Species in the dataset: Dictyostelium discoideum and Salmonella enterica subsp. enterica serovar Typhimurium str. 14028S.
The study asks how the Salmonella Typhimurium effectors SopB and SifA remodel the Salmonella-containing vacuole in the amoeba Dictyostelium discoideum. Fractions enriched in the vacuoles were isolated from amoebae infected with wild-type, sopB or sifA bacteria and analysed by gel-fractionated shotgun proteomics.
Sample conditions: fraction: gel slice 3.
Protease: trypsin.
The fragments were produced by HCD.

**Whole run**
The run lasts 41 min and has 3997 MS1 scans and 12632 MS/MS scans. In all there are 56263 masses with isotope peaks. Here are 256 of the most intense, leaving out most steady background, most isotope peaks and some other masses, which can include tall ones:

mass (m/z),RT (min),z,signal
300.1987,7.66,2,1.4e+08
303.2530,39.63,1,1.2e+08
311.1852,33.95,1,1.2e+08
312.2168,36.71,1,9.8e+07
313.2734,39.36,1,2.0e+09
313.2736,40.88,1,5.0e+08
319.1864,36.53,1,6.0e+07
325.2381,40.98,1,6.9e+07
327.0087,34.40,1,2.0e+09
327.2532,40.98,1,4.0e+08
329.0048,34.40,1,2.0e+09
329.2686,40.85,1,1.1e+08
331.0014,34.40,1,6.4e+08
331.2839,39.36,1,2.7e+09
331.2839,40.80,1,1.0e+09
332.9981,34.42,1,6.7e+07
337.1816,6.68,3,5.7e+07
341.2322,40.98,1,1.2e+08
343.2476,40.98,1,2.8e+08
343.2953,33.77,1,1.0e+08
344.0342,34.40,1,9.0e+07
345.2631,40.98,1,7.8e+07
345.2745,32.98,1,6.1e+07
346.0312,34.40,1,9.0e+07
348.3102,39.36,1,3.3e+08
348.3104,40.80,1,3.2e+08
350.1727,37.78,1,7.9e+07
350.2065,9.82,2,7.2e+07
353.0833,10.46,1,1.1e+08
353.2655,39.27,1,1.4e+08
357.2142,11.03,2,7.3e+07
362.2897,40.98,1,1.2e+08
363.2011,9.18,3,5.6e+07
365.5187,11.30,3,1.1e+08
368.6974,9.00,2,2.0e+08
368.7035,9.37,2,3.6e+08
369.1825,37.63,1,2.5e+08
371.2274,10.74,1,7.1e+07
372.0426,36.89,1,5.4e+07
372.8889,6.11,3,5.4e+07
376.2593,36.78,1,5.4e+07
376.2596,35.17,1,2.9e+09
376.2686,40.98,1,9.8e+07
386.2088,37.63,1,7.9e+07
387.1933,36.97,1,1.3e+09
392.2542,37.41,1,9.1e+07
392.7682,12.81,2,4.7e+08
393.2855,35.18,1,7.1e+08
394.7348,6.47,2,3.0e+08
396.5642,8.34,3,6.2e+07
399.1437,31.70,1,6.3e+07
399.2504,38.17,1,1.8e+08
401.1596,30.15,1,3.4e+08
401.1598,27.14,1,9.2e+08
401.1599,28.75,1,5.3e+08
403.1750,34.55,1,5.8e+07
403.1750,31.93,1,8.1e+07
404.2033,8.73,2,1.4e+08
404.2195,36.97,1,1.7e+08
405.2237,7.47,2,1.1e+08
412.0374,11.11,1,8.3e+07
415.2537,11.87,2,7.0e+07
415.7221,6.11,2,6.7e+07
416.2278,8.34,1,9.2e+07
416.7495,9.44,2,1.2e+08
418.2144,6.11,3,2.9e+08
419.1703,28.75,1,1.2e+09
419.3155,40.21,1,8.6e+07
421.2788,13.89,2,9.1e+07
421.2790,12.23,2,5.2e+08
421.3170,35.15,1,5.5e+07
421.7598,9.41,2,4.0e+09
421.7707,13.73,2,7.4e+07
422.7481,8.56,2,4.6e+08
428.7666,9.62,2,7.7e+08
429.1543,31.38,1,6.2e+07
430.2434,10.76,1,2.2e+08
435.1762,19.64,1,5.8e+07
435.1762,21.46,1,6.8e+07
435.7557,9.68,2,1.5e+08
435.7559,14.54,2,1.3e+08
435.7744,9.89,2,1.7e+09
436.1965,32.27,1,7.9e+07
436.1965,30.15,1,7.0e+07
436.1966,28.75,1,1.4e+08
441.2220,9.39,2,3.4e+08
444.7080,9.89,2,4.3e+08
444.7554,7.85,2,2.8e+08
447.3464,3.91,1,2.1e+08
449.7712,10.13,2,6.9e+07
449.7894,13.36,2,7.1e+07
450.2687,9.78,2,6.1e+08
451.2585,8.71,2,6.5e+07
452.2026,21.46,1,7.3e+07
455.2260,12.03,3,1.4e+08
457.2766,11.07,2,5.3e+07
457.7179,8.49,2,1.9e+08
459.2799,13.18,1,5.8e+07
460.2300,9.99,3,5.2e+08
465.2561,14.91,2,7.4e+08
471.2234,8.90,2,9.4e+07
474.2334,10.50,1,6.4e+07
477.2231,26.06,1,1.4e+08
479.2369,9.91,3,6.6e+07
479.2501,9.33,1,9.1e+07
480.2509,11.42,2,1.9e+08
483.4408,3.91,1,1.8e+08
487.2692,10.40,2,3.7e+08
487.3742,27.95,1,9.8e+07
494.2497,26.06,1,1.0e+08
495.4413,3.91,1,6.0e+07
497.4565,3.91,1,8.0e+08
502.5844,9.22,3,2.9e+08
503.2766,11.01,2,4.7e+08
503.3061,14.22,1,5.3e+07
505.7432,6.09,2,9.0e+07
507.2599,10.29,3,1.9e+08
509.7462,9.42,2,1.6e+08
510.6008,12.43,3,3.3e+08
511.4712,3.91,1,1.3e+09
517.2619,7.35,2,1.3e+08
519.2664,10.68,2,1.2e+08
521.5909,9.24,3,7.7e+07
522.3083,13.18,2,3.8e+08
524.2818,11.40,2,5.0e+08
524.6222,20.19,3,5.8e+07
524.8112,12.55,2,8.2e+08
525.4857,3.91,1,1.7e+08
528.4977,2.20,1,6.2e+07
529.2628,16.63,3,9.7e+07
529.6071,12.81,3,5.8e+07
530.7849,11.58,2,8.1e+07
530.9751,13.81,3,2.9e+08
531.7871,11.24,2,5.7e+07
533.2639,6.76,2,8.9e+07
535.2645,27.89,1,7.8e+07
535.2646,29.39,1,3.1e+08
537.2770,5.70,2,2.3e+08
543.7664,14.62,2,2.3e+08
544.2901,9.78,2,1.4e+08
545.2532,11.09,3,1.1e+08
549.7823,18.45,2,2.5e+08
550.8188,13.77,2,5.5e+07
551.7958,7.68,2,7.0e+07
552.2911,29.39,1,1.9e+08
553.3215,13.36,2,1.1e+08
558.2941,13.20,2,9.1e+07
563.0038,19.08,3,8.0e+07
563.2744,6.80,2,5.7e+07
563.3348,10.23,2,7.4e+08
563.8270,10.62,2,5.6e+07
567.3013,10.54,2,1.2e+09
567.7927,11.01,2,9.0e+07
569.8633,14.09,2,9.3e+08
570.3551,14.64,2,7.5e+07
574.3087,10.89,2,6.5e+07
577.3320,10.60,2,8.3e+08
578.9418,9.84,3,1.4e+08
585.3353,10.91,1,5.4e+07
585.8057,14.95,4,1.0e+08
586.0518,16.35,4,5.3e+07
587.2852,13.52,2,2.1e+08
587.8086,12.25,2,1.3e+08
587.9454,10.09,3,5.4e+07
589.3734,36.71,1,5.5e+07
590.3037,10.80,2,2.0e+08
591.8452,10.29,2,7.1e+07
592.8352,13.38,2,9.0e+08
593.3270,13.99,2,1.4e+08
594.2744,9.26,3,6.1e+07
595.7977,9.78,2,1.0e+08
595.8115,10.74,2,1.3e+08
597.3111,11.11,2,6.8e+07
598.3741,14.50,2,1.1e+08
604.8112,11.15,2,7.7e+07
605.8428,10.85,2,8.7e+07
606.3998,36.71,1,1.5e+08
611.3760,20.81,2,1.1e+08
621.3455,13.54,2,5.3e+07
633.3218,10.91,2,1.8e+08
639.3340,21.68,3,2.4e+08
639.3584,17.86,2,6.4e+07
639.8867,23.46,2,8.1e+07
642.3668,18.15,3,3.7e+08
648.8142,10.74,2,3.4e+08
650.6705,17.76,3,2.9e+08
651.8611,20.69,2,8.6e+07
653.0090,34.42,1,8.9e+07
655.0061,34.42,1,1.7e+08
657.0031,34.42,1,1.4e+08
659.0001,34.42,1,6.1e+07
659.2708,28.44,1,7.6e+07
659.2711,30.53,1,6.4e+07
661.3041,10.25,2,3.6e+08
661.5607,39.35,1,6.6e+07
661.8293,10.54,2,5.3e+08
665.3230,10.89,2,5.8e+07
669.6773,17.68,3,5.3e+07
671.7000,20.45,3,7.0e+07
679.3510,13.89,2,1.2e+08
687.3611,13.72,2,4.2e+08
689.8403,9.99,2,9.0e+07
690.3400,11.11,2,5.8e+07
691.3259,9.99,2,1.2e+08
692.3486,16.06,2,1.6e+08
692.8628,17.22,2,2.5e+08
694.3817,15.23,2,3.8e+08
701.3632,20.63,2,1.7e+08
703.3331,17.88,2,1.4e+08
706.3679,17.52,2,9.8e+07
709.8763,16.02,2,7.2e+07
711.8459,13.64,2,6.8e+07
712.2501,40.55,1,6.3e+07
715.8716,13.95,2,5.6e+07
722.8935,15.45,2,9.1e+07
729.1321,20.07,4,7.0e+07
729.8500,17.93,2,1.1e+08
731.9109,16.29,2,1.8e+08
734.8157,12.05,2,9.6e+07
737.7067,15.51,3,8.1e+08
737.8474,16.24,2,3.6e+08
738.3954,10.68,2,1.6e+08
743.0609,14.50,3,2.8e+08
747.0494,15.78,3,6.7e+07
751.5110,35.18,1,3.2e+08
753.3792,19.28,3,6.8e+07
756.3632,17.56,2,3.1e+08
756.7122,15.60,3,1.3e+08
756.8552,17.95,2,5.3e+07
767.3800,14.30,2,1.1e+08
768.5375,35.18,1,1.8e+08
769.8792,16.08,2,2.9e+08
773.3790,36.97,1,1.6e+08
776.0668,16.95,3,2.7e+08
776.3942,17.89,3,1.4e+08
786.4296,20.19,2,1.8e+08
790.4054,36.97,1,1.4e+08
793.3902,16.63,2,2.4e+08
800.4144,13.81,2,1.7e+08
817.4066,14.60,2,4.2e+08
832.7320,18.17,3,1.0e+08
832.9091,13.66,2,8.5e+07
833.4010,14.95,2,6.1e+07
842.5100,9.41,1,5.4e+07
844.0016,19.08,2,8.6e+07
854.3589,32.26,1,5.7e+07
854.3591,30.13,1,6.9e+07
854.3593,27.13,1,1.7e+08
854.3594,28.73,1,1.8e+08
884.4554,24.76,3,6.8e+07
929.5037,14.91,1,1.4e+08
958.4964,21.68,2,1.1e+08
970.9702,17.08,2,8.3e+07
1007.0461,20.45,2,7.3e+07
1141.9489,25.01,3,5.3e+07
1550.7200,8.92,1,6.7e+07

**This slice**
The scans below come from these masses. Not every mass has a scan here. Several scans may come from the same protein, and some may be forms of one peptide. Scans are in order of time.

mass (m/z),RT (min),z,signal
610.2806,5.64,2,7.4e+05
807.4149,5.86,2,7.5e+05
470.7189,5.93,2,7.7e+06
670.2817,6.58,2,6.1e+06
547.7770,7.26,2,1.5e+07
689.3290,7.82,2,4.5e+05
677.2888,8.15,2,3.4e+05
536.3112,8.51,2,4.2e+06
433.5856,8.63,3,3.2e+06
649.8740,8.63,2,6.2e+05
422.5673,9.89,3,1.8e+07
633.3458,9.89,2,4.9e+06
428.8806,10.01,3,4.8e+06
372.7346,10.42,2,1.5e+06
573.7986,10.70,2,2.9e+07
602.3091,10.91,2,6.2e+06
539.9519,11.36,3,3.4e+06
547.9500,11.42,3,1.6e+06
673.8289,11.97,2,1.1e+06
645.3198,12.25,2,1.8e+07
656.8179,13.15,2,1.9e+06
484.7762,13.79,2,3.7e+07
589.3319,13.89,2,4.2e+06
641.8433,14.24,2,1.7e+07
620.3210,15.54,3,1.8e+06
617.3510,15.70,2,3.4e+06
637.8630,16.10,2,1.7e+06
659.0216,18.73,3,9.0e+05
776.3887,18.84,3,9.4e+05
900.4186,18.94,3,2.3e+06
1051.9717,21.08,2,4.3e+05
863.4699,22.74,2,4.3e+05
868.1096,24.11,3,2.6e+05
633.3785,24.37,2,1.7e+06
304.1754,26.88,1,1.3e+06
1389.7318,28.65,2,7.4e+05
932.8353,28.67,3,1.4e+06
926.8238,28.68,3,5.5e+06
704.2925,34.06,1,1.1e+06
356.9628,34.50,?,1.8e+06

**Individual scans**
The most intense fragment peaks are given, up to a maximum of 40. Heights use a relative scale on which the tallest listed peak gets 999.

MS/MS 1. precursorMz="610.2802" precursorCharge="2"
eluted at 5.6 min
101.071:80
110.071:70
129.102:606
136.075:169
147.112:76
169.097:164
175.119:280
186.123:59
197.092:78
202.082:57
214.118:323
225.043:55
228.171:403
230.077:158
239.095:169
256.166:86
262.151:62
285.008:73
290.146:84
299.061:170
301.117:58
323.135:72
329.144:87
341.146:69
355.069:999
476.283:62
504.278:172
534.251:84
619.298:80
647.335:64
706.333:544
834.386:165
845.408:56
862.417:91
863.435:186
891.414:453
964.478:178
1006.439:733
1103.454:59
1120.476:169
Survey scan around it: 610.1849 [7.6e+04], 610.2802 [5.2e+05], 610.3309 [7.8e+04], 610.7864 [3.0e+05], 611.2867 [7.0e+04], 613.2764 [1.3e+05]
Match: VNDGQSDTIS[+27.9949]R
P(correct): 0.55
Other possibilities: VNDGQSDT[+27.9949]ISR - 0.30
Annotation (best match): 101.071 immonium Q, 175.119 y1, 186.123 a2, 197.092 b2-NH3, 202.082 int ND-CO, 214.118 b2, 230.077 int ND, 290.146 y2, 329.144 b3, 504.278 y4, 619.298 y5, 706.333 y6, 834.386 y7, 891.414 y8, 1006.439 y9, 1103.454 y10-NH3, 1120.476 y10

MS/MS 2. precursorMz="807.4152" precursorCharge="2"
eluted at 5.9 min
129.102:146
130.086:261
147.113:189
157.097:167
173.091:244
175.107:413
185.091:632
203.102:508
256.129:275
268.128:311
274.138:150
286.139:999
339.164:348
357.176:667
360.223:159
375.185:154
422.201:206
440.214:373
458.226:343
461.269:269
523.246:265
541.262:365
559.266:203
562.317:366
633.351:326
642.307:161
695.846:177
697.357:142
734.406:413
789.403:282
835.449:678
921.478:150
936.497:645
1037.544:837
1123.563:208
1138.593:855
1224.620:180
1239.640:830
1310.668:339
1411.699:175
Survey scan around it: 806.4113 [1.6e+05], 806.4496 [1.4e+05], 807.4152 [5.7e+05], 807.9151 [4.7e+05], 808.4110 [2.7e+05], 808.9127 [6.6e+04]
Match: TTTATTTTTTATTNVK
P(correct): 0.99
Other possibilities: n/a
Annotation: 129.102 y1-H2O, 130.086 y1-NH3, 147.113 y1, 173.091 int TA, 175.107 a2, 185.091 b2-H2O, 203.102 b2, 256.129 int TTA-H2O, 274.138 int TTA, 286.139 b3-H2O, 357.176 b4-H2O, 360.223 y3, 375.185 b4, 458.226 b5-H2O, 461.269 y4, 559.266 b6-H2O, 562.317 y5, 633.351 y6, 697.357 y14-H2O++, 734.406 y7, 835.449 y8, 936.497 y9, 1037.544 y10, 1138.593 y11, 1239.640 y12, 1310.668 y13

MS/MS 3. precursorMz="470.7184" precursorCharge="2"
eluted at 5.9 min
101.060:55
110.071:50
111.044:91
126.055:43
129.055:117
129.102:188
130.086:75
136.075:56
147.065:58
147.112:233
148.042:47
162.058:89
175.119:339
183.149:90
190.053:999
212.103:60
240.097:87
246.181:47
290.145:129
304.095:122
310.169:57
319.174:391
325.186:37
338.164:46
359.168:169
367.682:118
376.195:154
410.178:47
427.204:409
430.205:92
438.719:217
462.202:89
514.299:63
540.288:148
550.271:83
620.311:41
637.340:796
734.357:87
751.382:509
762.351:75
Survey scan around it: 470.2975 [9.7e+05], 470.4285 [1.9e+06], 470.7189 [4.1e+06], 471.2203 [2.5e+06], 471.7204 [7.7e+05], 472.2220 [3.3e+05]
Match: [+42.0106]-M[+15.9949]NPIHDR
P(correct): 0.99
Other possibilities: n/a
Annotation: 110.071 immonium H, 162.058 a1, 175.119 y1, 190.053 b1, 212.103 int NP, 240.097 b2-CH4SO, 290.145 y2, 304.095 b2, 310.169 y5-H2O++, 319.174 y5++, 325.186 int NPI, 367.682 y6-NH3++, 376.195 y6++, 410.178 y3-NH3, 427.204 y3, 438.719 parent-CH4SO++, 462.202 parent-NH3++, 540.288 y4, 620.311 y5-NH3, 637.340 y5, 734.357 y6-NH3, 751.382 y6

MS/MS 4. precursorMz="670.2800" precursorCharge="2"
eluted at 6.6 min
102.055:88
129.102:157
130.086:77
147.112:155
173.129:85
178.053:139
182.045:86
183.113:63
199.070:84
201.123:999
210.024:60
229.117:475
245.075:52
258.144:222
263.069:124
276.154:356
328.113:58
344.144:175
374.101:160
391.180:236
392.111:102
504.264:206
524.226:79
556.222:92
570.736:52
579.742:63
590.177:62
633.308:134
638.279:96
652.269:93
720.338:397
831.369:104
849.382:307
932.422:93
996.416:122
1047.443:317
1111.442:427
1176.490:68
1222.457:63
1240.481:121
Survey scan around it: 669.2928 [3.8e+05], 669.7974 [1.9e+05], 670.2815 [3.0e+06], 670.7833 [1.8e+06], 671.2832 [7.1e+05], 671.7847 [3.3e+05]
Match: VEDM[+15.9949]ESELDEK
P(correct): 0.99
Other possibilities: n/a
Annotation: 102.055 immonium E, 129.102 y1-H2O, 130.086 y1-NH3, 147.112 y1, 201.123 a2, 229.117 b2, 245.075 int ED, 258.144 y2-H2O, 263.069 int DM[+15.9949], 276.154 y2, 344.144 b3, 374.101 int EDM[+15.9949]-H2O, 391.180 y3, 392.111 int EDM[+15.9949], 504.264 y4, 524.226 y9-CH4SO++, 556.222 y9++, 633.308 y5, 638.279 parent-CH4SO++, 720.338 y6, 831.369 y7-H2O, 849.382 y7, 932.422 y8-CH4SO, 996.416 y8, 1047.443 y9-CH4SO, 1111.442 y9, 1176.490 y10-CH4SO, 1240.481 y10

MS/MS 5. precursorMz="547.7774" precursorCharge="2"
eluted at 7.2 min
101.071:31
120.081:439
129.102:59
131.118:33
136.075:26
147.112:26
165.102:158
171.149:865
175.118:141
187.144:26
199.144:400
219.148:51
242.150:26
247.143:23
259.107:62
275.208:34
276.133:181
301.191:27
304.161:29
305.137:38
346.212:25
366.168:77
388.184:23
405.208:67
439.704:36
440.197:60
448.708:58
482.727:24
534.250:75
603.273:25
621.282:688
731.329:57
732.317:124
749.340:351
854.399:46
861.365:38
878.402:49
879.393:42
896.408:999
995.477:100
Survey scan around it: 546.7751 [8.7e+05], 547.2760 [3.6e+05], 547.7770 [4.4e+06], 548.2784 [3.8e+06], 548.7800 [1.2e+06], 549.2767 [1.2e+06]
Match: VVFQSETER
P(correct): 0.99
Other possibilities: n/a
Annotation: 101.071 immonium Q, 120.081 immonium F, 171.149 a2, 175.118 y1, 199.144 b2, 219.148 int VF-CO, 247.143 int VF, 276.133 int FQ, 304.161 y2, 346.212 b3, 366.168 y6-H2O++, 388.184 y3-NH3, 405.208 y3, 439.704 y7-H2O++, 440.197 y7-NH3++, 448.708 y7++, 534.250 y4, 603.273 y5-H2O, 621.282 y5, 731.329 y6-H2O, 732.317 y6-NH3, 749.340 y6, 878.402 y7-H2O, 896.408 y7, 995.477 y8

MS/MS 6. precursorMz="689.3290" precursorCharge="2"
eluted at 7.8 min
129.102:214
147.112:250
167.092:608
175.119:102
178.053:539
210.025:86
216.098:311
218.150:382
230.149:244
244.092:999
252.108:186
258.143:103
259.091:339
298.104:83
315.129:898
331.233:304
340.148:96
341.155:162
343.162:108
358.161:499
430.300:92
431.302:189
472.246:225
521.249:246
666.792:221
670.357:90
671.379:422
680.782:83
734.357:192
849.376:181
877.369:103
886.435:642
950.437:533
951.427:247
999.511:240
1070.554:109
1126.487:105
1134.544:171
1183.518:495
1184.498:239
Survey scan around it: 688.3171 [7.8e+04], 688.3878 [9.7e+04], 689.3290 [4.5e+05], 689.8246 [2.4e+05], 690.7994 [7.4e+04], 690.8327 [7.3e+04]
Match: NEAITDNVAQM[+15.9949]R
P(correct): 0.90
Other possibilities: n/a
Annotation: 175.119 y1, 216.098 a2, 244.092 b2, 298.104 b3-NH3, 315.129 b3, 521.249 y4, 670.357 y6-CH4SO, 734.357 y6, 849.376 y7, 886.435 y8-CH4SO, 950.437 y8, 1070.554 y10-CH4SO, 1134.544 y10

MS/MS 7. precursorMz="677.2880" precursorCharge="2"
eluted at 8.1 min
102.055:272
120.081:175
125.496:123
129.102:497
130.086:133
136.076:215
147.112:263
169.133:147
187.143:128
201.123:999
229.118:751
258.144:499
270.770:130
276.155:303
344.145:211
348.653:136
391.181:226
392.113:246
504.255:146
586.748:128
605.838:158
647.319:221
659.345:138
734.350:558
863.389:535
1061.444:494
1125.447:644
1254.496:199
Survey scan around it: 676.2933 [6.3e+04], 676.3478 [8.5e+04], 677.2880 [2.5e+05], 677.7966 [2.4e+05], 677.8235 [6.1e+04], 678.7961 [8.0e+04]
Compared with scan 4, the neutral mass is about 14.02 Da heavier. Recurring here: scan 4's b2, b3, y1, y2, y3 and y4. Moved by the same mass: scan 4's y5 to 647.319, y6 to 734.350, y7 to 863.389, y9 to 1125.447, y10 to 1254.496.
Match: VEDM[+15.9949]ESE[+14.0157]LDEK
P(correct): 0.90
Other possibilities: n/a
Annotation: 102.055 immonium E, 129.102 y1-H2O, 130.086 y1-NH3, 147.112 y1, 201.123 a2, 229.118 b2, 258.144 y2-H2O, 276.155 y2, 344.145 b3, 391.181 y3, 504.255 y4, 647.319 y5, 734.350 y6, 863.389 y7, 1125.447 y9, 1254.496 y10

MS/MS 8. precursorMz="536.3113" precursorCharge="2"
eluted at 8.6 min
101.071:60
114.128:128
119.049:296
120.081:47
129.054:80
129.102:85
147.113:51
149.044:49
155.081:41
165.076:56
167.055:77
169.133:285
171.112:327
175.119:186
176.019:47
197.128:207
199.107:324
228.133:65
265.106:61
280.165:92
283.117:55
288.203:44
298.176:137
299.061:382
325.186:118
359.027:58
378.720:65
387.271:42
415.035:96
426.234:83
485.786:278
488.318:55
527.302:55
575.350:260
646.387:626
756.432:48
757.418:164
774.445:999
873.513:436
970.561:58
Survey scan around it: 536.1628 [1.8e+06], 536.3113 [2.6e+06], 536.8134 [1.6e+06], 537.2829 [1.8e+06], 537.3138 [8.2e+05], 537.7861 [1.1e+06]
Match: TPLNMARLR
P(correct): 0.35
Other possibilities: n/a
Annotation: 171.112 a2, 175.119 y1, 199.107 b2, 288.203 y2, 325.186 int PLN, 426.234 b4, 485.786 y8++, 527.302 parent-H2O++, 646.387 y5, 873.513 y7, 970.561 y8

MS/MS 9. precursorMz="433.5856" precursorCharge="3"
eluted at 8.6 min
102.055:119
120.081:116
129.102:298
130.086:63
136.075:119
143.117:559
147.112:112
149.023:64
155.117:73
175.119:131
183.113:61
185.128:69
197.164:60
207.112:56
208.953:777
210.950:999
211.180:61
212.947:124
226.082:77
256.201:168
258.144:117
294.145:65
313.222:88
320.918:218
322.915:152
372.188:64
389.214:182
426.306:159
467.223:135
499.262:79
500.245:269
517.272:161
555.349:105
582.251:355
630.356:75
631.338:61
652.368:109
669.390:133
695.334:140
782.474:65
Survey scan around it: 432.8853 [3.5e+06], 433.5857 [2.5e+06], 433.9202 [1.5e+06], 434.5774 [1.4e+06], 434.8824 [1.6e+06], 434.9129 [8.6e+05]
Match: KLALENLQNQK
P(correct): 0.99
Other possibilities: n/a
Annotation: 102.055 immonium E, 129.102 y1-H2O, 130.086 y1-NH3, 147.112 y1, 258.144 y2-NH3, 313.222 b3, 372.188 y3-NH3, 389.214 y3, 426.306 b4, 499.262 y4-H2O, 500.245 y4-NH3, 517.272 y4, 555.349 b5, 630.356 y5, 652.368 b6-NH3, 669.390 b6, 782.474 b7

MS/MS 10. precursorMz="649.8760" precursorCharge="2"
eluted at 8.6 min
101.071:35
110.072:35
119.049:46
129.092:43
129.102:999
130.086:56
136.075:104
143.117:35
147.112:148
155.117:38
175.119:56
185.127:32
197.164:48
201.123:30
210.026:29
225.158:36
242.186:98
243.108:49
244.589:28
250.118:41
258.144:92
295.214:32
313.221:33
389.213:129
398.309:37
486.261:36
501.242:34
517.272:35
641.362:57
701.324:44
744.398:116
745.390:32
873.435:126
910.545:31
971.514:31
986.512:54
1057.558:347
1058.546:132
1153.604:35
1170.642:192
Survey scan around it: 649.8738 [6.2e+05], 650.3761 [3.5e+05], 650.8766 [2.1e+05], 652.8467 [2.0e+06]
Same neutral mass as scan 9, at another charge and at about the same time. Recurring here: that scan's b3, y1, y3 and y4.
Match: KLALENLQNQK
P(correct): 0.99
Other possibilities: n/a
Annotation: 101.071 immonium Q, 129.102 y1-H2O, 130.086 y1-NH3, 147.112 y1, 185.127 int LA, 225.158 b2-NH3, 242.186 b2, 243.108 int QN, 258.144 y2-NH3, 295.214 b3-H2O, 313.221 b3, 389.213 y3, 517.272 y4, 641.362 parent-NH3++, 744.398 y6, 873.435 y7, 986.512 y8, 1057.558 y9, 1153.604 y10-NH3, 1170.642 y10

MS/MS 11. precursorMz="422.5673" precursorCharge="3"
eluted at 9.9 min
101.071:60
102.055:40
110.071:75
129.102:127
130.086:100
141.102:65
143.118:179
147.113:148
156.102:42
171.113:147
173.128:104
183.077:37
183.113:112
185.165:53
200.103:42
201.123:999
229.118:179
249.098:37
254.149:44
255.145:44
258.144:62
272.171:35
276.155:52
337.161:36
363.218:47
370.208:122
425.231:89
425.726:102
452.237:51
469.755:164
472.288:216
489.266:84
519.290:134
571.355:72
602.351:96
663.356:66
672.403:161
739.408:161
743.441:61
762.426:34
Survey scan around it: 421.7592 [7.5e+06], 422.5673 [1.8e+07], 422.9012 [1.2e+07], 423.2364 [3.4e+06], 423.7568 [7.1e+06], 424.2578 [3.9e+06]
Match: DLVAQHLNVEK
P(correct): 0.99
Other possibilities: n/a
Annotation: 101.071 immonium Q, 102.055 immonium E, 110.071 immonium H, 129.102 y1-H2O, 130.086 y1-NH3, 147.113 y1, 200.103 int AQ, 201.123 a2, 229.118 b2, 258.144 y2-H2O, 276.155 y2, 337.161 int AQH, 370.208 y6++, 425.231 y7-H2O++, 425.726 y7-NH3++, 469.755 y8++, 489.266 y4, 519.290 y9++, 602.351 y5, 739.408 y6
Another precursor seems to contribute: VATVSLPR, charge 2, m/z 421.76; its peaks: 171.113 b2, 272.171 y2, 472.288 y4, 571.355 y5, 672.403 y6, 743.441 y7

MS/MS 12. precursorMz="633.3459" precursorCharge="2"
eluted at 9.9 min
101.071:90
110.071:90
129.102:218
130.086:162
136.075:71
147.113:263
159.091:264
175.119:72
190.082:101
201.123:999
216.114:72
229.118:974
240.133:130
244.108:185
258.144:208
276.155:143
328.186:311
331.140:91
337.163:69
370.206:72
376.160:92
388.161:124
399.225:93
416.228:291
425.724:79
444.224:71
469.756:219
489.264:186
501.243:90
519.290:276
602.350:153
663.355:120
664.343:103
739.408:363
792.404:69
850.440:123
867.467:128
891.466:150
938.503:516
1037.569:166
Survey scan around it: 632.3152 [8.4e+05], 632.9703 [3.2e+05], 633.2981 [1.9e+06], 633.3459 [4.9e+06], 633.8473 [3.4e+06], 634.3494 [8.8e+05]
The same neutral mass as scan 11, at another charge and at about the same time. The peaks in common include scan 11's y1, y2, y4, y5, y6, y6++, y8++ and y9++.
Match: DLVAQHLNVEK
P(correct): 0.99
Other possibilities: n/a
Annotation: 101.071 immonium Q, 110.071 immonium H, 129.102 y1-H2O, 130.086 y1-NH3, 147.113 y1, 201.123 a2, 229.118 b2, 258.144 y2-H2O, 276.155 y2, 328.186 b3, 337.163 int AQH, 370.206 y6++, 399.225 b4, 425.724 y7-NH3++, 469.756 y8++, 489.264 y4, 519.290 y9++, 602.350 y5, 664.343 b6, 739.408 y6, 850.440 y7-NH3, 867.467 y7, 891.466 b8, 938.503 y8, 1037.569 y9

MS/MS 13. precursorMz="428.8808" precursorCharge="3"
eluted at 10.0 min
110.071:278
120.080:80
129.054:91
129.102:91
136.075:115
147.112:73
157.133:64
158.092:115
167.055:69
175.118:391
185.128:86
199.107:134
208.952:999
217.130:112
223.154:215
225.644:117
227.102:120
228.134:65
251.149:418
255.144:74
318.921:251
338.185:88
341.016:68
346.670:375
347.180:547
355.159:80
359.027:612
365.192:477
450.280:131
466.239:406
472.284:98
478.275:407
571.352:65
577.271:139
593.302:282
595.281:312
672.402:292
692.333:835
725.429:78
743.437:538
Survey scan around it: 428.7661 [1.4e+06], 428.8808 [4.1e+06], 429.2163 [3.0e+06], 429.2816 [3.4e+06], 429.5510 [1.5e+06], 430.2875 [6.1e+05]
Match: HLNIDPEQYR
P(correct): 0.99
Other possibilities: n/a
Annotation: 110.071 immonium H, 136.075 immonium Y, 158.092 y1-NH3, 175.118 y1, 199.107 int PE-CO, 223.154 a2, 227.102 int PE, 228.134 int LN, 251.149 b2, 338.185 y2, 346.670 y5++, 347.180 b3-H2O, 355.159 int PEQ, 365.192 b3, 450.280 a4, 466.239 y3, 478.275 b4, 577.271 y4-H2O, 593.302 b5, 595.281 y4, 692.333 y5

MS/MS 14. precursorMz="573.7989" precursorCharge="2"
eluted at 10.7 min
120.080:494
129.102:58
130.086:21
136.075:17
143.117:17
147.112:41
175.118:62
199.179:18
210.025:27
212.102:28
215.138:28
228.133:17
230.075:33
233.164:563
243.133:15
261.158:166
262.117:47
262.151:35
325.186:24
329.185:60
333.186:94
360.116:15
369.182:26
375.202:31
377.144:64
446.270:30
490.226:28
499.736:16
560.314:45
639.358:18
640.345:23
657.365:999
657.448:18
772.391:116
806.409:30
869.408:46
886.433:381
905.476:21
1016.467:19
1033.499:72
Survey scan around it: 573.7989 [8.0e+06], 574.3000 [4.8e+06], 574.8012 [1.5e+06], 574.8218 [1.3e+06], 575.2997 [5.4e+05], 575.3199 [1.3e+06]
Match: LFNDPNIASR
P(correct): 0.99
Other possibilities: n/a
Annotation: 120.080 immonium F, 175.118 y1, 212.102 int PN, 228.133 int NI, 230.075 int ND, 233.164 a2, 261.158 b2, 262.117 int FN, 262.151 y2, 325.186 int PNI, 329.185 y6++, 333.186 y3, 375.202 b3, 377.144 int FND, 446.270 y4, 490.226 b4, 560.314 y5, 639.358 y6-H2O, 657.365 y6, 772.391 y7, 869.408 y8-NH3, 886.433 y8, 1016.467 y9-NH3, 1033.499 y9

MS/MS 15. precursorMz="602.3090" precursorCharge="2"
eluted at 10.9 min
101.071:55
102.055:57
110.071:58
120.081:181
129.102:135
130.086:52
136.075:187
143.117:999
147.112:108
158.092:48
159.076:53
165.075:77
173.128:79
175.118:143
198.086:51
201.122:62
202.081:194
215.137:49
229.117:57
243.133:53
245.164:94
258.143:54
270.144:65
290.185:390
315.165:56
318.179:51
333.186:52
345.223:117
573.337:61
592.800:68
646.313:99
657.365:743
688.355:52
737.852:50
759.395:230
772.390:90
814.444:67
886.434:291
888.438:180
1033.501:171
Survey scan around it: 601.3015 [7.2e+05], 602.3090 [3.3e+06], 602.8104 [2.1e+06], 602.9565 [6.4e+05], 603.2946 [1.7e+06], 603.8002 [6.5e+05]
Relative to scan 14, the neutral mass is about 57.02 Da heavier. The peaks in common include that scan's y1, y3, y6, y7, y8 and y9. Moved by the same mass: scan 14's b2 to 318.179.
Match: [+57.0215]-LFNDPNIASR
P(correct): 0.85
Other possibilities: n/a
Annotation: 120.081 immonium F, 143.117 a1, 158.092 y1-NH3, 159.076 int AS, 175.118 y1, 290.185 a2, 318.179 b2, 333.186 y3, 657.365 y6, 772.390 y7, 886.434 y8, 1033.501 y9

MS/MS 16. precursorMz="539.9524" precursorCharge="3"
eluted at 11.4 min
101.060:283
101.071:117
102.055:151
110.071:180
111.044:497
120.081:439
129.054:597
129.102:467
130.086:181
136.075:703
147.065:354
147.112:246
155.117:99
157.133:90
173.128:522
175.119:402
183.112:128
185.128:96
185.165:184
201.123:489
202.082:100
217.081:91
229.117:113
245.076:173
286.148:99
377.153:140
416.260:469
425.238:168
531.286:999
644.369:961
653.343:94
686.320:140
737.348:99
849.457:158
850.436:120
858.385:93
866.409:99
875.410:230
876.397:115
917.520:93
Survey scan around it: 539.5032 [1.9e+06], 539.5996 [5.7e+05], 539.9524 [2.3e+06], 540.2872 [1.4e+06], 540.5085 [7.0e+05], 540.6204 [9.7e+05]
Match: SLKDTESNVLDLQR
P(correct): 0.90
Other possibilities: n/a
Annotation: 101.071 immonium Q, 102.055 immonium E, 173.128 a2, 175.119 y1, 183.112 b2-H2O, 201.123 b2, 202.082 int SN, 217.081 int DT, 229.117 int LD, 286.148 y2-NH3, 416.260 y3, 531.286 y4, 644.369 y5, 858.385 b8-NH3, 875.410 b8

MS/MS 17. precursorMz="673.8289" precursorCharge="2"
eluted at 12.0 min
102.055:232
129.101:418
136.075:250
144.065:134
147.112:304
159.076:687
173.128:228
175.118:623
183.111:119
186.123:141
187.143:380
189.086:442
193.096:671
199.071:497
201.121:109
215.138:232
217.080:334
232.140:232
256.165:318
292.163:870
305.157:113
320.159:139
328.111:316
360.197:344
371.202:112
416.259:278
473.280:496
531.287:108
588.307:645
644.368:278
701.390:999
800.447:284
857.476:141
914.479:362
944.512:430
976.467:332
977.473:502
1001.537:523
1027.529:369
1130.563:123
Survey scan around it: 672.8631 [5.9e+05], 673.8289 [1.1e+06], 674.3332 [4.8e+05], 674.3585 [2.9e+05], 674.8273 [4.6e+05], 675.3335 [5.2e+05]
Match: DTESNVLD[+57.0215]LQR
P(correct): 0.50
Other possibilities: n/a
Annotation: 102.055 immonium E, 175.118 y1, 189.086 a2, 199.071 b2-H2O, 217.080 b2, 328.111 b3-H2O, 416.259 y3, 588.307 y4, 701.390 y5, 1001.537 y8, 1130.563 y9

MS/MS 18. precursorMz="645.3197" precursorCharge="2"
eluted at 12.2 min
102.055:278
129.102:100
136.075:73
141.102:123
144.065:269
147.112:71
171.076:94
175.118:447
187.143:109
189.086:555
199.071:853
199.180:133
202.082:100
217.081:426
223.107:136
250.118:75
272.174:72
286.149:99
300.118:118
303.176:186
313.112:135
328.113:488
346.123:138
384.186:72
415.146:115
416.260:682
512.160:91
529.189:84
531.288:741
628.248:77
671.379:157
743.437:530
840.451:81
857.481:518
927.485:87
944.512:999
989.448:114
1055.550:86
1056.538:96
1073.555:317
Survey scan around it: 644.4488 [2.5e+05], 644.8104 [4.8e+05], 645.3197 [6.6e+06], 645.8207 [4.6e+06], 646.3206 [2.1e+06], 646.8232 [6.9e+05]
Against scan 16, the neutral mass is about 328.21 Da lighter. The peaks in common include scan 16's y1, y3 and y4.
Match: DTESNVLDLQR
P(correct): 0.99
Other possibilities: n/a
Annotation: 102.055 immonium E, 175.118 y1, 189.086 a2, 199.071 b2-H2O, 202.082 int SN, 217.081 b2, 286.149 y2-NH3, 303.176 y2, 328.113 b3-H2O, 346.123 b3, 415.146 b4-H2O, 416.260 y3, 529.189 b5-H2O, 531.288 y4, 743.437 y6, 840.451 y7-NH3, 857.481 y7, 927.485 y8-NH3, 944.512 y8, 1055.550 y9-H2O, 1056.538 y9-NH3, 1073.555 y9

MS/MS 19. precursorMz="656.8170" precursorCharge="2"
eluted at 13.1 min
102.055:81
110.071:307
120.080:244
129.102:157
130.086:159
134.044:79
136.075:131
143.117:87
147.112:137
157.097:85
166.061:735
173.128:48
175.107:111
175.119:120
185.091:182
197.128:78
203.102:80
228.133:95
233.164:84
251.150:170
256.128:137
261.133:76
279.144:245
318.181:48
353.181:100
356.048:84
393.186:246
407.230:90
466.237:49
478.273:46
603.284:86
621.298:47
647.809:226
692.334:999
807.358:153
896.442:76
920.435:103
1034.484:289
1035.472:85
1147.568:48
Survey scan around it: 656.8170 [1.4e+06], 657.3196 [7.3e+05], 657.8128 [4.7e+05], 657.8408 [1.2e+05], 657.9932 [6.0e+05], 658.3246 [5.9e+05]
Compared with scan 13, the neutral mass is about 28.00 Da heavier. Recurring here: that scan's y1, y3 and y5. Moved by the same mass: that scan's b2 to 279.144, b3 to 393.186, b5 to 621.298.
Match: [+27.9949]-HLNIDPEQYR
P(correct): 0.90
Other possibilities: n/a
Annotation: 102.055 immonium E, 110.071 immonium H, 136.075 immonium Y, 166.061 b1, 175.119 y1, 228.133 int LN, 251.150 a2, 261.133 b2-H2O, 279.144 b2, 393.186 b3, 466.237 y3, 603.284 b5-H2O, 621.298 b5, 647.809 parent-H2O++, 692.334 y5, 807.358 y6, 920.435 y7, 1034.484 y8, 1147.568 y9

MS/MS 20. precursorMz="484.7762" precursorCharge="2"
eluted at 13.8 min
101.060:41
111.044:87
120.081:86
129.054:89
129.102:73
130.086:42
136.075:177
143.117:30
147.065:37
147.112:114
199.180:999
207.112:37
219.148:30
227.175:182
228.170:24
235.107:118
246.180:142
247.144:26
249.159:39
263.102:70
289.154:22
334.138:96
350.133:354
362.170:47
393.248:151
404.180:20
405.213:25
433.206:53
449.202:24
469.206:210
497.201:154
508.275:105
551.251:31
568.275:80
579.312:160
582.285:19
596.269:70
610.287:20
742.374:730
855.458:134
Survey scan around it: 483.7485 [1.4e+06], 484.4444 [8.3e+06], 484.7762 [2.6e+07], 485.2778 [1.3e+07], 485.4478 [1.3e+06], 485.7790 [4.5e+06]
Match: IIYADFVK
P(correct): 0.99
Other possibilities: n/a
Annotation: 120.081 immonium F, 129.102 y1-H2O, 130.086 y1-NH3, 136.075 immonium Y, 147.112 y1, 199.180 a2, 207.112 int YA-CO, 219.148 int FV-CO, 227.175 b2, 228.170 y2-H2O, 235.107 int YA, 246.180 y2, 247.144 int FV, 263.102 int DF, 334.138 int ADF, 350.133 int YAD, 362.170 int DFV, 393.248 y3, 433.206 int ADFV, 497.201 int YADF, 508.275 y4, 579.312 y5, 742.374 y6, 855.458 y7

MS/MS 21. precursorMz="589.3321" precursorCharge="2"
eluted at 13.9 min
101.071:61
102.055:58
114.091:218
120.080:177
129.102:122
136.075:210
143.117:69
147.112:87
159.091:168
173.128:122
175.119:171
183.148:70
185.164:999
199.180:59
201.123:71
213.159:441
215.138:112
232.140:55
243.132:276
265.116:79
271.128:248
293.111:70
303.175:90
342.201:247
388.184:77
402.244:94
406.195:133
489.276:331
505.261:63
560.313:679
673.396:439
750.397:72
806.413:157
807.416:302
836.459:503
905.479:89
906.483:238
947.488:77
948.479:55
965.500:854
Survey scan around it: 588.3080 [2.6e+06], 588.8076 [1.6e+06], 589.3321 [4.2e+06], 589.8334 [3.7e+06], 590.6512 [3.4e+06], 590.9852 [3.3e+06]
Match: VIQ[+0.9840]YLASVAGR
P(correct): 0.99
Other possibilities: n/a
Annotation: 136.075 immonium Y, 175.119 y1, 185.164 a2, 213.159 b2, 215.138 int IQ[+0.9840]-CO, 232.140 y2, 243.132 int IQ[+0.9840], 265.116 int Q[+0.9840]Y-CO, 293.111 int Q[+0.9840]Y, 303.175 y3, 342.201 b3, 402.244 y4, 406.195 int IQ[+0.9840]Y, 489.276 y5, 505.261 b4, 560.313 y6, 673.396 y7, 836.459 y8, 947.488 y9-H2O, 948.479 y9-NH3, 965.500 y9

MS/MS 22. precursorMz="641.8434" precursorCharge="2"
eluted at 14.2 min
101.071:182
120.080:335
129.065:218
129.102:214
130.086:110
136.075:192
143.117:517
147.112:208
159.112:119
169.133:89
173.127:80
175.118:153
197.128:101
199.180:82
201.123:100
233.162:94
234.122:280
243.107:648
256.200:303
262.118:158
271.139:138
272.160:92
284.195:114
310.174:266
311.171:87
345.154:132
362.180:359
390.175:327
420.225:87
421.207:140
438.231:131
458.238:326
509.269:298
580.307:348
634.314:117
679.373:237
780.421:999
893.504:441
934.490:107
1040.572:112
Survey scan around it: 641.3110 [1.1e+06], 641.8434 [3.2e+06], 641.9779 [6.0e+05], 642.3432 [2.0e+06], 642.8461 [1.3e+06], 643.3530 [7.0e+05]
Match: GANFITVAAQYK
P(correct): 0.99
Other possibilities: n/a
Annotation: 101.071 a2, 120.080 immonium F, 129.065 b2, 129.102 y1-H2O, 130.086 y1-NH3, 136.075 immonium Y, 147.112 y1, 173.127 int TV-CO, 201.123 int TV, 234.122 int NF-CO, 243.107 b3, 262.118 int NF, 271.139 int AAQ, 272.160 int TVA, 310.174 y2, 362.180 a4, 390.175 b4, 420.225 y3-H2O, 421.207 y3-NH3, 438.231 y3, 509.269 y4, 580.307 y5, 679.373 y6, 780.421 y7, 893.504 y8, 1040.572 y9

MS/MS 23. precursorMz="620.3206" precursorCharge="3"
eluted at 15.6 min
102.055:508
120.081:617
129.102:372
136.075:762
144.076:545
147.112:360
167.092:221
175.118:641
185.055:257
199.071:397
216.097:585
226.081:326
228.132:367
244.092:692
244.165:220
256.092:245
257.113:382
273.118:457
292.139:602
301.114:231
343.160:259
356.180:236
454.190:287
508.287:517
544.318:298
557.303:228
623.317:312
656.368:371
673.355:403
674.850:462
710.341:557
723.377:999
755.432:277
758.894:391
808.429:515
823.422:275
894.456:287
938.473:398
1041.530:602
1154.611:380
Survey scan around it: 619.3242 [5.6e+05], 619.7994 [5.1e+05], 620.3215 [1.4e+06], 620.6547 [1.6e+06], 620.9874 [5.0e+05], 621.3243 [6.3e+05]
Match: NEVAPH[+57.0215]IFAISDVAYR
P(correct): 0.90
Other possibilities: n/a
Annotation: 102.055 immonium E, 120.081 immonium F, 136.075 immonium Y, 175.118 y1, 216.097 a2, 226.081 b2-H2O, 244.092 b2, 292.139 int PH[+57.0215], 343.160 b3, 508.287 y4, 623.317 y5, 674.850 y11++, 710.341 y6, 723.377 y12++, 758.894 y13++, 808.429 y14++, 823.422 y7, 894.456 y8, 1041.530 y9, 1154.611 y10

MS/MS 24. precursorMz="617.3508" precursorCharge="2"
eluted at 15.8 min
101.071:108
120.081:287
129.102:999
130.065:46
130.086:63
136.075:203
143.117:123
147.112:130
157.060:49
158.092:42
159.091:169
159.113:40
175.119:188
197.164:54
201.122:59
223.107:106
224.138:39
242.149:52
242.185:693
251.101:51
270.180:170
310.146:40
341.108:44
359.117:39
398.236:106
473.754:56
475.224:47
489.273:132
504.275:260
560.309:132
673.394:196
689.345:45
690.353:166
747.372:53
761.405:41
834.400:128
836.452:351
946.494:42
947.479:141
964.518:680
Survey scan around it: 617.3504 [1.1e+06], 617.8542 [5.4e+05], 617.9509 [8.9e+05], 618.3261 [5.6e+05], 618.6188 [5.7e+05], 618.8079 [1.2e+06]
Against scan 21, this peptide measures about 56.04 Da heavier. The peaks in common include scan 21's y1, y5, y6, y7 and y8. Moved by the same mass: scan 21's b3 to 398.236.
Match: [+57.0215]-VIQYLASVAGR
P(correct): 0.50
Other possibilities: n/a
Annotation: 101.071 immonium Q, 129.102 a1, 136.075 immonium Y, 158.092 y1-NH3, 175.119 y1, 242.149 int IQ, 242.185 a2, 270.180 b2, 398.236 b3, 473.754 y9-H2O++, 489.273 y5, 560.309 y6, 673.394 y7, 836.452 y8, 946.494 y9-H2O, 947.479 y9-NH3, 964.518 y9

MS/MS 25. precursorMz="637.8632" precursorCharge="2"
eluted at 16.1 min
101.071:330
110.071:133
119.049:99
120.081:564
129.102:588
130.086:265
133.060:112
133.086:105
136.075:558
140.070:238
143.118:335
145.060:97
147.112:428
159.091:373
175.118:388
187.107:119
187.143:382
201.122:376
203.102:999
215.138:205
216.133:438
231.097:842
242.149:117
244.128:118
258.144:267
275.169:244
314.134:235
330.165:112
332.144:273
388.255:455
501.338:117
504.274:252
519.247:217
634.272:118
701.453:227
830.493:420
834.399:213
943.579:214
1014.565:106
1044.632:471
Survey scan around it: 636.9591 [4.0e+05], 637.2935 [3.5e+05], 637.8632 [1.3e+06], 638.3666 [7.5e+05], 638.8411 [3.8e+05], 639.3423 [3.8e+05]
Match: TETLESLIIQK
P(correct): 0.99
Other possibilities: n/a
Annotation: 101.071 immonium Q, 129.102 y1-H2O, 130.086 y1-NH3, 147.112 y1, 187.143 int TL-CO, 201.122 int SL, 203.102 a2, 215.138 int TL, 231.097 b2, 242.149 int IQ, 258.144 y2-NH3, 275.169 y2, 314.134 b3-H2O, 330.165 int LES, 332.144 b3, 388.255 y3, 501.338 y4, 701.453 y6, 830.493 y7, 943.579 y8, 1044.632 y9

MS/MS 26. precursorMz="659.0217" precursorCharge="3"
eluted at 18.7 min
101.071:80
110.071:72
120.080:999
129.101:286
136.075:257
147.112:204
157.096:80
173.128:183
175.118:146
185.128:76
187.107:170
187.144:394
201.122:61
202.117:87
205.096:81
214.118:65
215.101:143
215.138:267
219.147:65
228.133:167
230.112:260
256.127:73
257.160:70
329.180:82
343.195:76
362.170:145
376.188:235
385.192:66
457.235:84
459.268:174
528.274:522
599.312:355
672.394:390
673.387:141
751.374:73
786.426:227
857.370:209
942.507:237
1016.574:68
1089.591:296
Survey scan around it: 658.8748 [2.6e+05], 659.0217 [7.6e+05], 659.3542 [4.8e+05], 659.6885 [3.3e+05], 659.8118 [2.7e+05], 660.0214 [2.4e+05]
Match: [+57.0215]-TALNAASTVFGVNPSVLEK
P(correct): 0.75
Other possibilities: n/a
Annotation: 120.080 immonium F, 129.101 y1-H2O, 147.112 y1, 157.096 int GV, 173.128 int TV-CO, 185.128 int AL, 187.107 int SV, 201.122 int TV, 202.117 a2, 205.096 int FG, 214.118 int VN, 228.133 int LN, 230.112 b2, 343.195 b3, 457.235 b4, 528.274 b5, 599.312 b6, 672.394 y6, 786.426 y7, 942.507 y9, 1089.591 y10

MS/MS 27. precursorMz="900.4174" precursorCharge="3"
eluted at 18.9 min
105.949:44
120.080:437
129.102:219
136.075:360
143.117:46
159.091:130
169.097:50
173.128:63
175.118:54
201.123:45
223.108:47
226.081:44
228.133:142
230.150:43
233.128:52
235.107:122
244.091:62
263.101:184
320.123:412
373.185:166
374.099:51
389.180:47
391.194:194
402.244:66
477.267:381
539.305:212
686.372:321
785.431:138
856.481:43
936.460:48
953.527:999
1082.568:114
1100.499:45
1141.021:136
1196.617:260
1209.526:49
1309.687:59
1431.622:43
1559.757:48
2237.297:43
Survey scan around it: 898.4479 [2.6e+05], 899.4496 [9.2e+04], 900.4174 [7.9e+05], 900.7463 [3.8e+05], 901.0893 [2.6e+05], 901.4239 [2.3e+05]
Match: FDGVEDM[+15.9949]SELSYLNEPAVFHNLR with an M+1 precursor
P(correct): 0.95
Other possibilities: n/a
Annotation: 120.080 immonium F, 136.075 immonium Y, 169.097 int PA, 173.128 int LS-CO, 175.118 y1, 201.123 int LS, 226.081 int NE-H2O, 228.133 int LN, 235.107 a2, 244.091 int NE, 263.101 b2, 320.123 b3, 391.194 int YLN, 402.244 y3, 477.267 y8++, 539.305 y4, 686.372 y5, 785.431 y6, 856.481 y7, 936.460 y16-NH3++, 953.527 y8, 1082.568 y9, 1196.617 y10, 1309.687 y11

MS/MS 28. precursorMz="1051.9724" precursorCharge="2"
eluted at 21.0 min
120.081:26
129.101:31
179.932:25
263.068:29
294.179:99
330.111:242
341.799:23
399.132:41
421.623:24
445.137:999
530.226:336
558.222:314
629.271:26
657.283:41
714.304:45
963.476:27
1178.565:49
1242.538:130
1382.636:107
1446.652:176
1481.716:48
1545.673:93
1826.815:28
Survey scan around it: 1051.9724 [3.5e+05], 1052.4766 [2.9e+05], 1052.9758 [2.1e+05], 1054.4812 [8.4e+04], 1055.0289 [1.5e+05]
Match: [-17.0265]-QAM[+15.9949]DIVGFSQEEQM[+15.9949]SIFK
P(correct): 0.90
Other possibilities: n/a
Annotation: 120.081 immonium F, 129.101 y1-H2O, 263.068 int M[+15.9949]D, 294.179 y2, 330.111 b3, 445.137 b4, 530.226 a5, 558.222 b5, 657.283 b6, 714.304 b7, 963.476 y8-CH4SO, 1178.565 y10-CH4SO, 1446.652 y12, 1481.716 y13-CH4SO

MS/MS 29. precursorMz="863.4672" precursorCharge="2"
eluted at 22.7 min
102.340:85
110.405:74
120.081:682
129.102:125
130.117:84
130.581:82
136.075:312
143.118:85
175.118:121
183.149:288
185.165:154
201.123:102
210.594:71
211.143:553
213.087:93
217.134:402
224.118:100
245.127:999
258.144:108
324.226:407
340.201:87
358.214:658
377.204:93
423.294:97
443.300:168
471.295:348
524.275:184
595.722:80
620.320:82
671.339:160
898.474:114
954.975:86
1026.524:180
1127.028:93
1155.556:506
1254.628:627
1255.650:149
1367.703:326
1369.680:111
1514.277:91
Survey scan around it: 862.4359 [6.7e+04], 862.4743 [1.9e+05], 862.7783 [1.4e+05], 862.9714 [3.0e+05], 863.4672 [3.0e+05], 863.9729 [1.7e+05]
Match: unidentified

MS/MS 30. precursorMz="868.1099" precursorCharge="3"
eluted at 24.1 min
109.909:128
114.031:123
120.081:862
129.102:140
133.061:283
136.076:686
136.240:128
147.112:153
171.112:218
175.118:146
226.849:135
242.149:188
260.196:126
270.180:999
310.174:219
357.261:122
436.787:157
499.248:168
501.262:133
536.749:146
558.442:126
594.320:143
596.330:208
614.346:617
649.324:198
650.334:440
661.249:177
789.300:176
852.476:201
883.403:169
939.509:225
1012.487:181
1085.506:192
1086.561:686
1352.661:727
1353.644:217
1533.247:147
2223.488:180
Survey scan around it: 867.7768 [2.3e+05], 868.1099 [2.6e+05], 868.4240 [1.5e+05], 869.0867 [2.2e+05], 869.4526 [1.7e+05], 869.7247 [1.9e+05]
Match: KGDSILPADDFDQIFSSIQTIYK with an M+1 precursor
P(correct): 0.90
Other possibilities: n/a
Annotation: 120.081 immonium F, 129.102 y1-H2O, 136.076 immonium Y, 147.112 y1, 310.174 y2, 501.262 b5, 596.330 b6-H2O, 614.346 b6, 852.476 y7, 939.509 y8, 1012.487 b10

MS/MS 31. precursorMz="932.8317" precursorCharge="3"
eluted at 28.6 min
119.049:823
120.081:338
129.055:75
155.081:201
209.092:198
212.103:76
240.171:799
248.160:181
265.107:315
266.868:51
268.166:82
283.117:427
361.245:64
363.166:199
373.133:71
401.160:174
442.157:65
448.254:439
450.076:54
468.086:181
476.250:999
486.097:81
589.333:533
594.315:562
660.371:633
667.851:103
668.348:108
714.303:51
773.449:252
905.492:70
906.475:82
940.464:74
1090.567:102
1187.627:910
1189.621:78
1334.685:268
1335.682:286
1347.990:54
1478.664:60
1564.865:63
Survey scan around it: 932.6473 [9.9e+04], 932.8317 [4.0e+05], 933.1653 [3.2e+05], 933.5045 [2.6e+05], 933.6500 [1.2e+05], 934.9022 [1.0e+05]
Match: QPPGILALLDEQSVFPNATDNTLITK with an M+1 precursor
P(correct): 0.35
Other possibilities: Q[+0.9840]PPGILALLDEQSVFPNATDNTLITK - 0.25
Annotation (best match): 120.081 immonium F, 155.081 int PG, 209.092 b2-NH3, 212.103 int PN, 248.160 y2, 268.166 int PGI, 361.245 y3, 363.166 b4-NH3, 373.133 int DEQ, 476.250 b5-NH3, 589.333 b6-NH3, 594.315 y11++, 660.371 b7-NH3, 667.851 y12++, 668.348 y12++ isotope, 773.449 b8-NH3, 905.492 y8, 1090.567 y10, 1187.627 y11, 1334.685 y12, 1335.682 y12 isotope

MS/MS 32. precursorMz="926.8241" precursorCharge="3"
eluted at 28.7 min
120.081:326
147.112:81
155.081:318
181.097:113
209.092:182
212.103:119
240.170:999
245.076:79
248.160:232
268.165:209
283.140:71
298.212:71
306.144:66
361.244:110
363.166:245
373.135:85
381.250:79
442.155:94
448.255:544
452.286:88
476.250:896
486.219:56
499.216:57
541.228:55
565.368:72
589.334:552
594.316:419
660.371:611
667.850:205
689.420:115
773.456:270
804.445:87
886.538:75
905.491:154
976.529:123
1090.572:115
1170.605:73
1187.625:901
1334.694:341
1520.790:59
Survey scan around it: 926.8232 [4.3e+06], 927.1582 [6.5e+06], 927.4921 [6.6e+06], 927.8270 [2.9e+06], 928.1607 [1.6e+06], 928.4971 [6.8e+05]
Match: [-17.0265]-QPPGILALLDEQSVFPNATDNTLITK
P(correct): 0.99
Other possibilities: n/a
Annotation: 120.081 immonium F, 147.112 y1, 155.081 int PG, 181.097 a2, 209.092 b2, 212.103 int PN, 245.076 int DE, 248.160 y2, 268.165 int PGI, 283.140 int PNA, 298.212 int ILA, 306.144 b3, 361.244 y3, 363.166 b4, 373.135 int DEQ, 381.250 int PGIL, 448.255 a5, 452.286 int PGILA, 476.250 b5, 486.219 int LDEQ, 499.216 int PNATD, 565.368 int PGILAL, 589.334 b6, 594.316 y11++, 660.371 b7, 667.850 y12++, 689.420 y6, 773.456 b8, 804.445 y7, 886.538 b9, 905.491 y8, 976.529 y9, 1090.572 y10, 1170.605 y11-NH3, 1187.625 y11, 1334.694 y12, 1520.790 y14

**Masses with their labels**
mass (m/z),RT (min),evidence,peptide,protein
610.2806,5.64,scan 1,VNDGQSDTIS[+27.9949]R (site uncertain),mhcA
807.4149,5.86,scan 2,TTTATTTTTTATTNVK,gxcII
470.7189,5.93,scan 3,[+42.0106]-M[+15.9949]NPIHDR,mhcA
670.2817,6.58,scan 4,VEDM[+15.9949]ESELDEK,mhcA
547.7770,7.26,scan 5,VVFQSETER,mhcA
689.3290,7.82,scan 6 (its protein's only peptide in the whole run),NEAITDNVAQM[+15.9949]R,fkbp5 (rests on one peptide)
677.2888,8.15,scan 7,VEDM[+15.9949]ESE[+14.0157]LDEK,mhcA
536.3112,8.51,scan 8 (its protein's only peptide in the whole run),TPLNMARLR (only a guess),"Ankyrin repeat-containing protein (Q7KWL1), if the peptide is right (rests on one peptide)"
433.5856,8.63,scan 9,KLALENLQNQK,mhcA
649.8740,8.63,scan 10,KLALENLQNQK,mhcA
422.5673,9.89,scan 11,DLVAQHLNVEK,mhcA
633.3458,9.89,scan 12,DLVAQHLNVEK,mhcA
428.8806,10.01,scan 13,HLNIDPEQYR,mhcA
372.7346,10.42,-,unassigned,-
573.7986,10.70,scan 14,LFNDPNIASR,mhcA
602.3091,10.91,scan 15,[+57.0215]-LFNDPNIASR,mhcA
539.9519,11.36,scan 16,SLKDTESNVLDLQR,mhcA
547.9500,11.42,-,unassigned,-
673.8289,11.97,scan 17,DTESNVLD[+57.0215]LQR (uncertain),"mhcA, if the peptide is right"
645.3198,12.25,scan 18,DTESNVLDLQR,mhcA
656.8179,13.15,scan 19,[+27.9949]-HLNIDPEQYR,mhcA
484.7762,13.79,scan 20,IIYADFVK,mhcA
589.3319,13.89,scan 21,VIQ[+0.9840]YLASVAGR,mhcA
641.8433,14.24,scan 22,GANFITVAAQYK,mhcA
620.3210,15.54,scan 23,NEVAPH[+57.0215]IFAISDVAYR,mhcA
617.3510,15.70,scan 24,[+57.0215]-VIQYLASVAGR (uncertain),"mhcA, if the peptide is right"
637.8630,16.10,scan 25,TETLESLIIQK,gxcII
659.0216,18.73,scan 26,[+57.0215]-TALNAASTVFGVNPSVLEK (uncertain),"mhcA, if the peptide is right"
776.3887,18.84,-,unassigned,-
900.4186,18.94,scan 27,FDGVEDM[+15.9949]SELSYLNEPAVFHNLR with an M+1 precursor,mhcA
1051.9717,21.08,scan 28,[-17.0265]-QAM[+15.9949]DIVGFSQEEQM[+15.9949]SIFK,mhcA
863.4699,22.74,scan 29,unassigned,-
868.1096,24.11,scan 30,KGDSILPADDFDQIFSSIQTIYK with an M+1 precursor,gxcII
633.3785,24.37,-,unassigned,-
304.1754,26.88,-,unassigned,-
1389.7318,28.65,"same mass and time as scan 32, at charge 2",[-17.0265]-QPPGILALLDEQSVFPNATDNTLITK,mhcA
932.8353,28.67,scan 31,QPPGILALLDEQSVFPNATDNTLITK with an M+1 precursor (only a guess),"mhcA, if the peptide is right"
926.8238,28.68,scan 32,[-17.0265]-QPPGILALLDEQSVFPNATDNTLITK,mhcA
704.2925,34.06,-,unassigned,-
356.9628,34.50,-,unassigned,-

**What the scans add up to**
- Scans 1, 3, 4, 5, 7, 9, 10, 11, 12, 13, 14, 15, 16, 18, 19, 20, 21, 22, 23, 27, 28 and 32: 17 peptides of Myosin-2 heavy chain (mhcA, P08799). These scans cover residues 1-7, 85-107, 149-164, 192-202, 268-276, 329-346, 403-413, 521-546, 611-620, 624-635, 696-703, 729-738, 857-870, 900-921 and 962-972 of its 2116 residues. Scans 17, 24, 26 and 31 may belong here too.
- Scans 2, 25 and 30: 3 peptides of DH domain-containing protein (gxcII, Q54XW8). These scans cover residues 104-119, 173-183 and 468-490 of its 874 residues.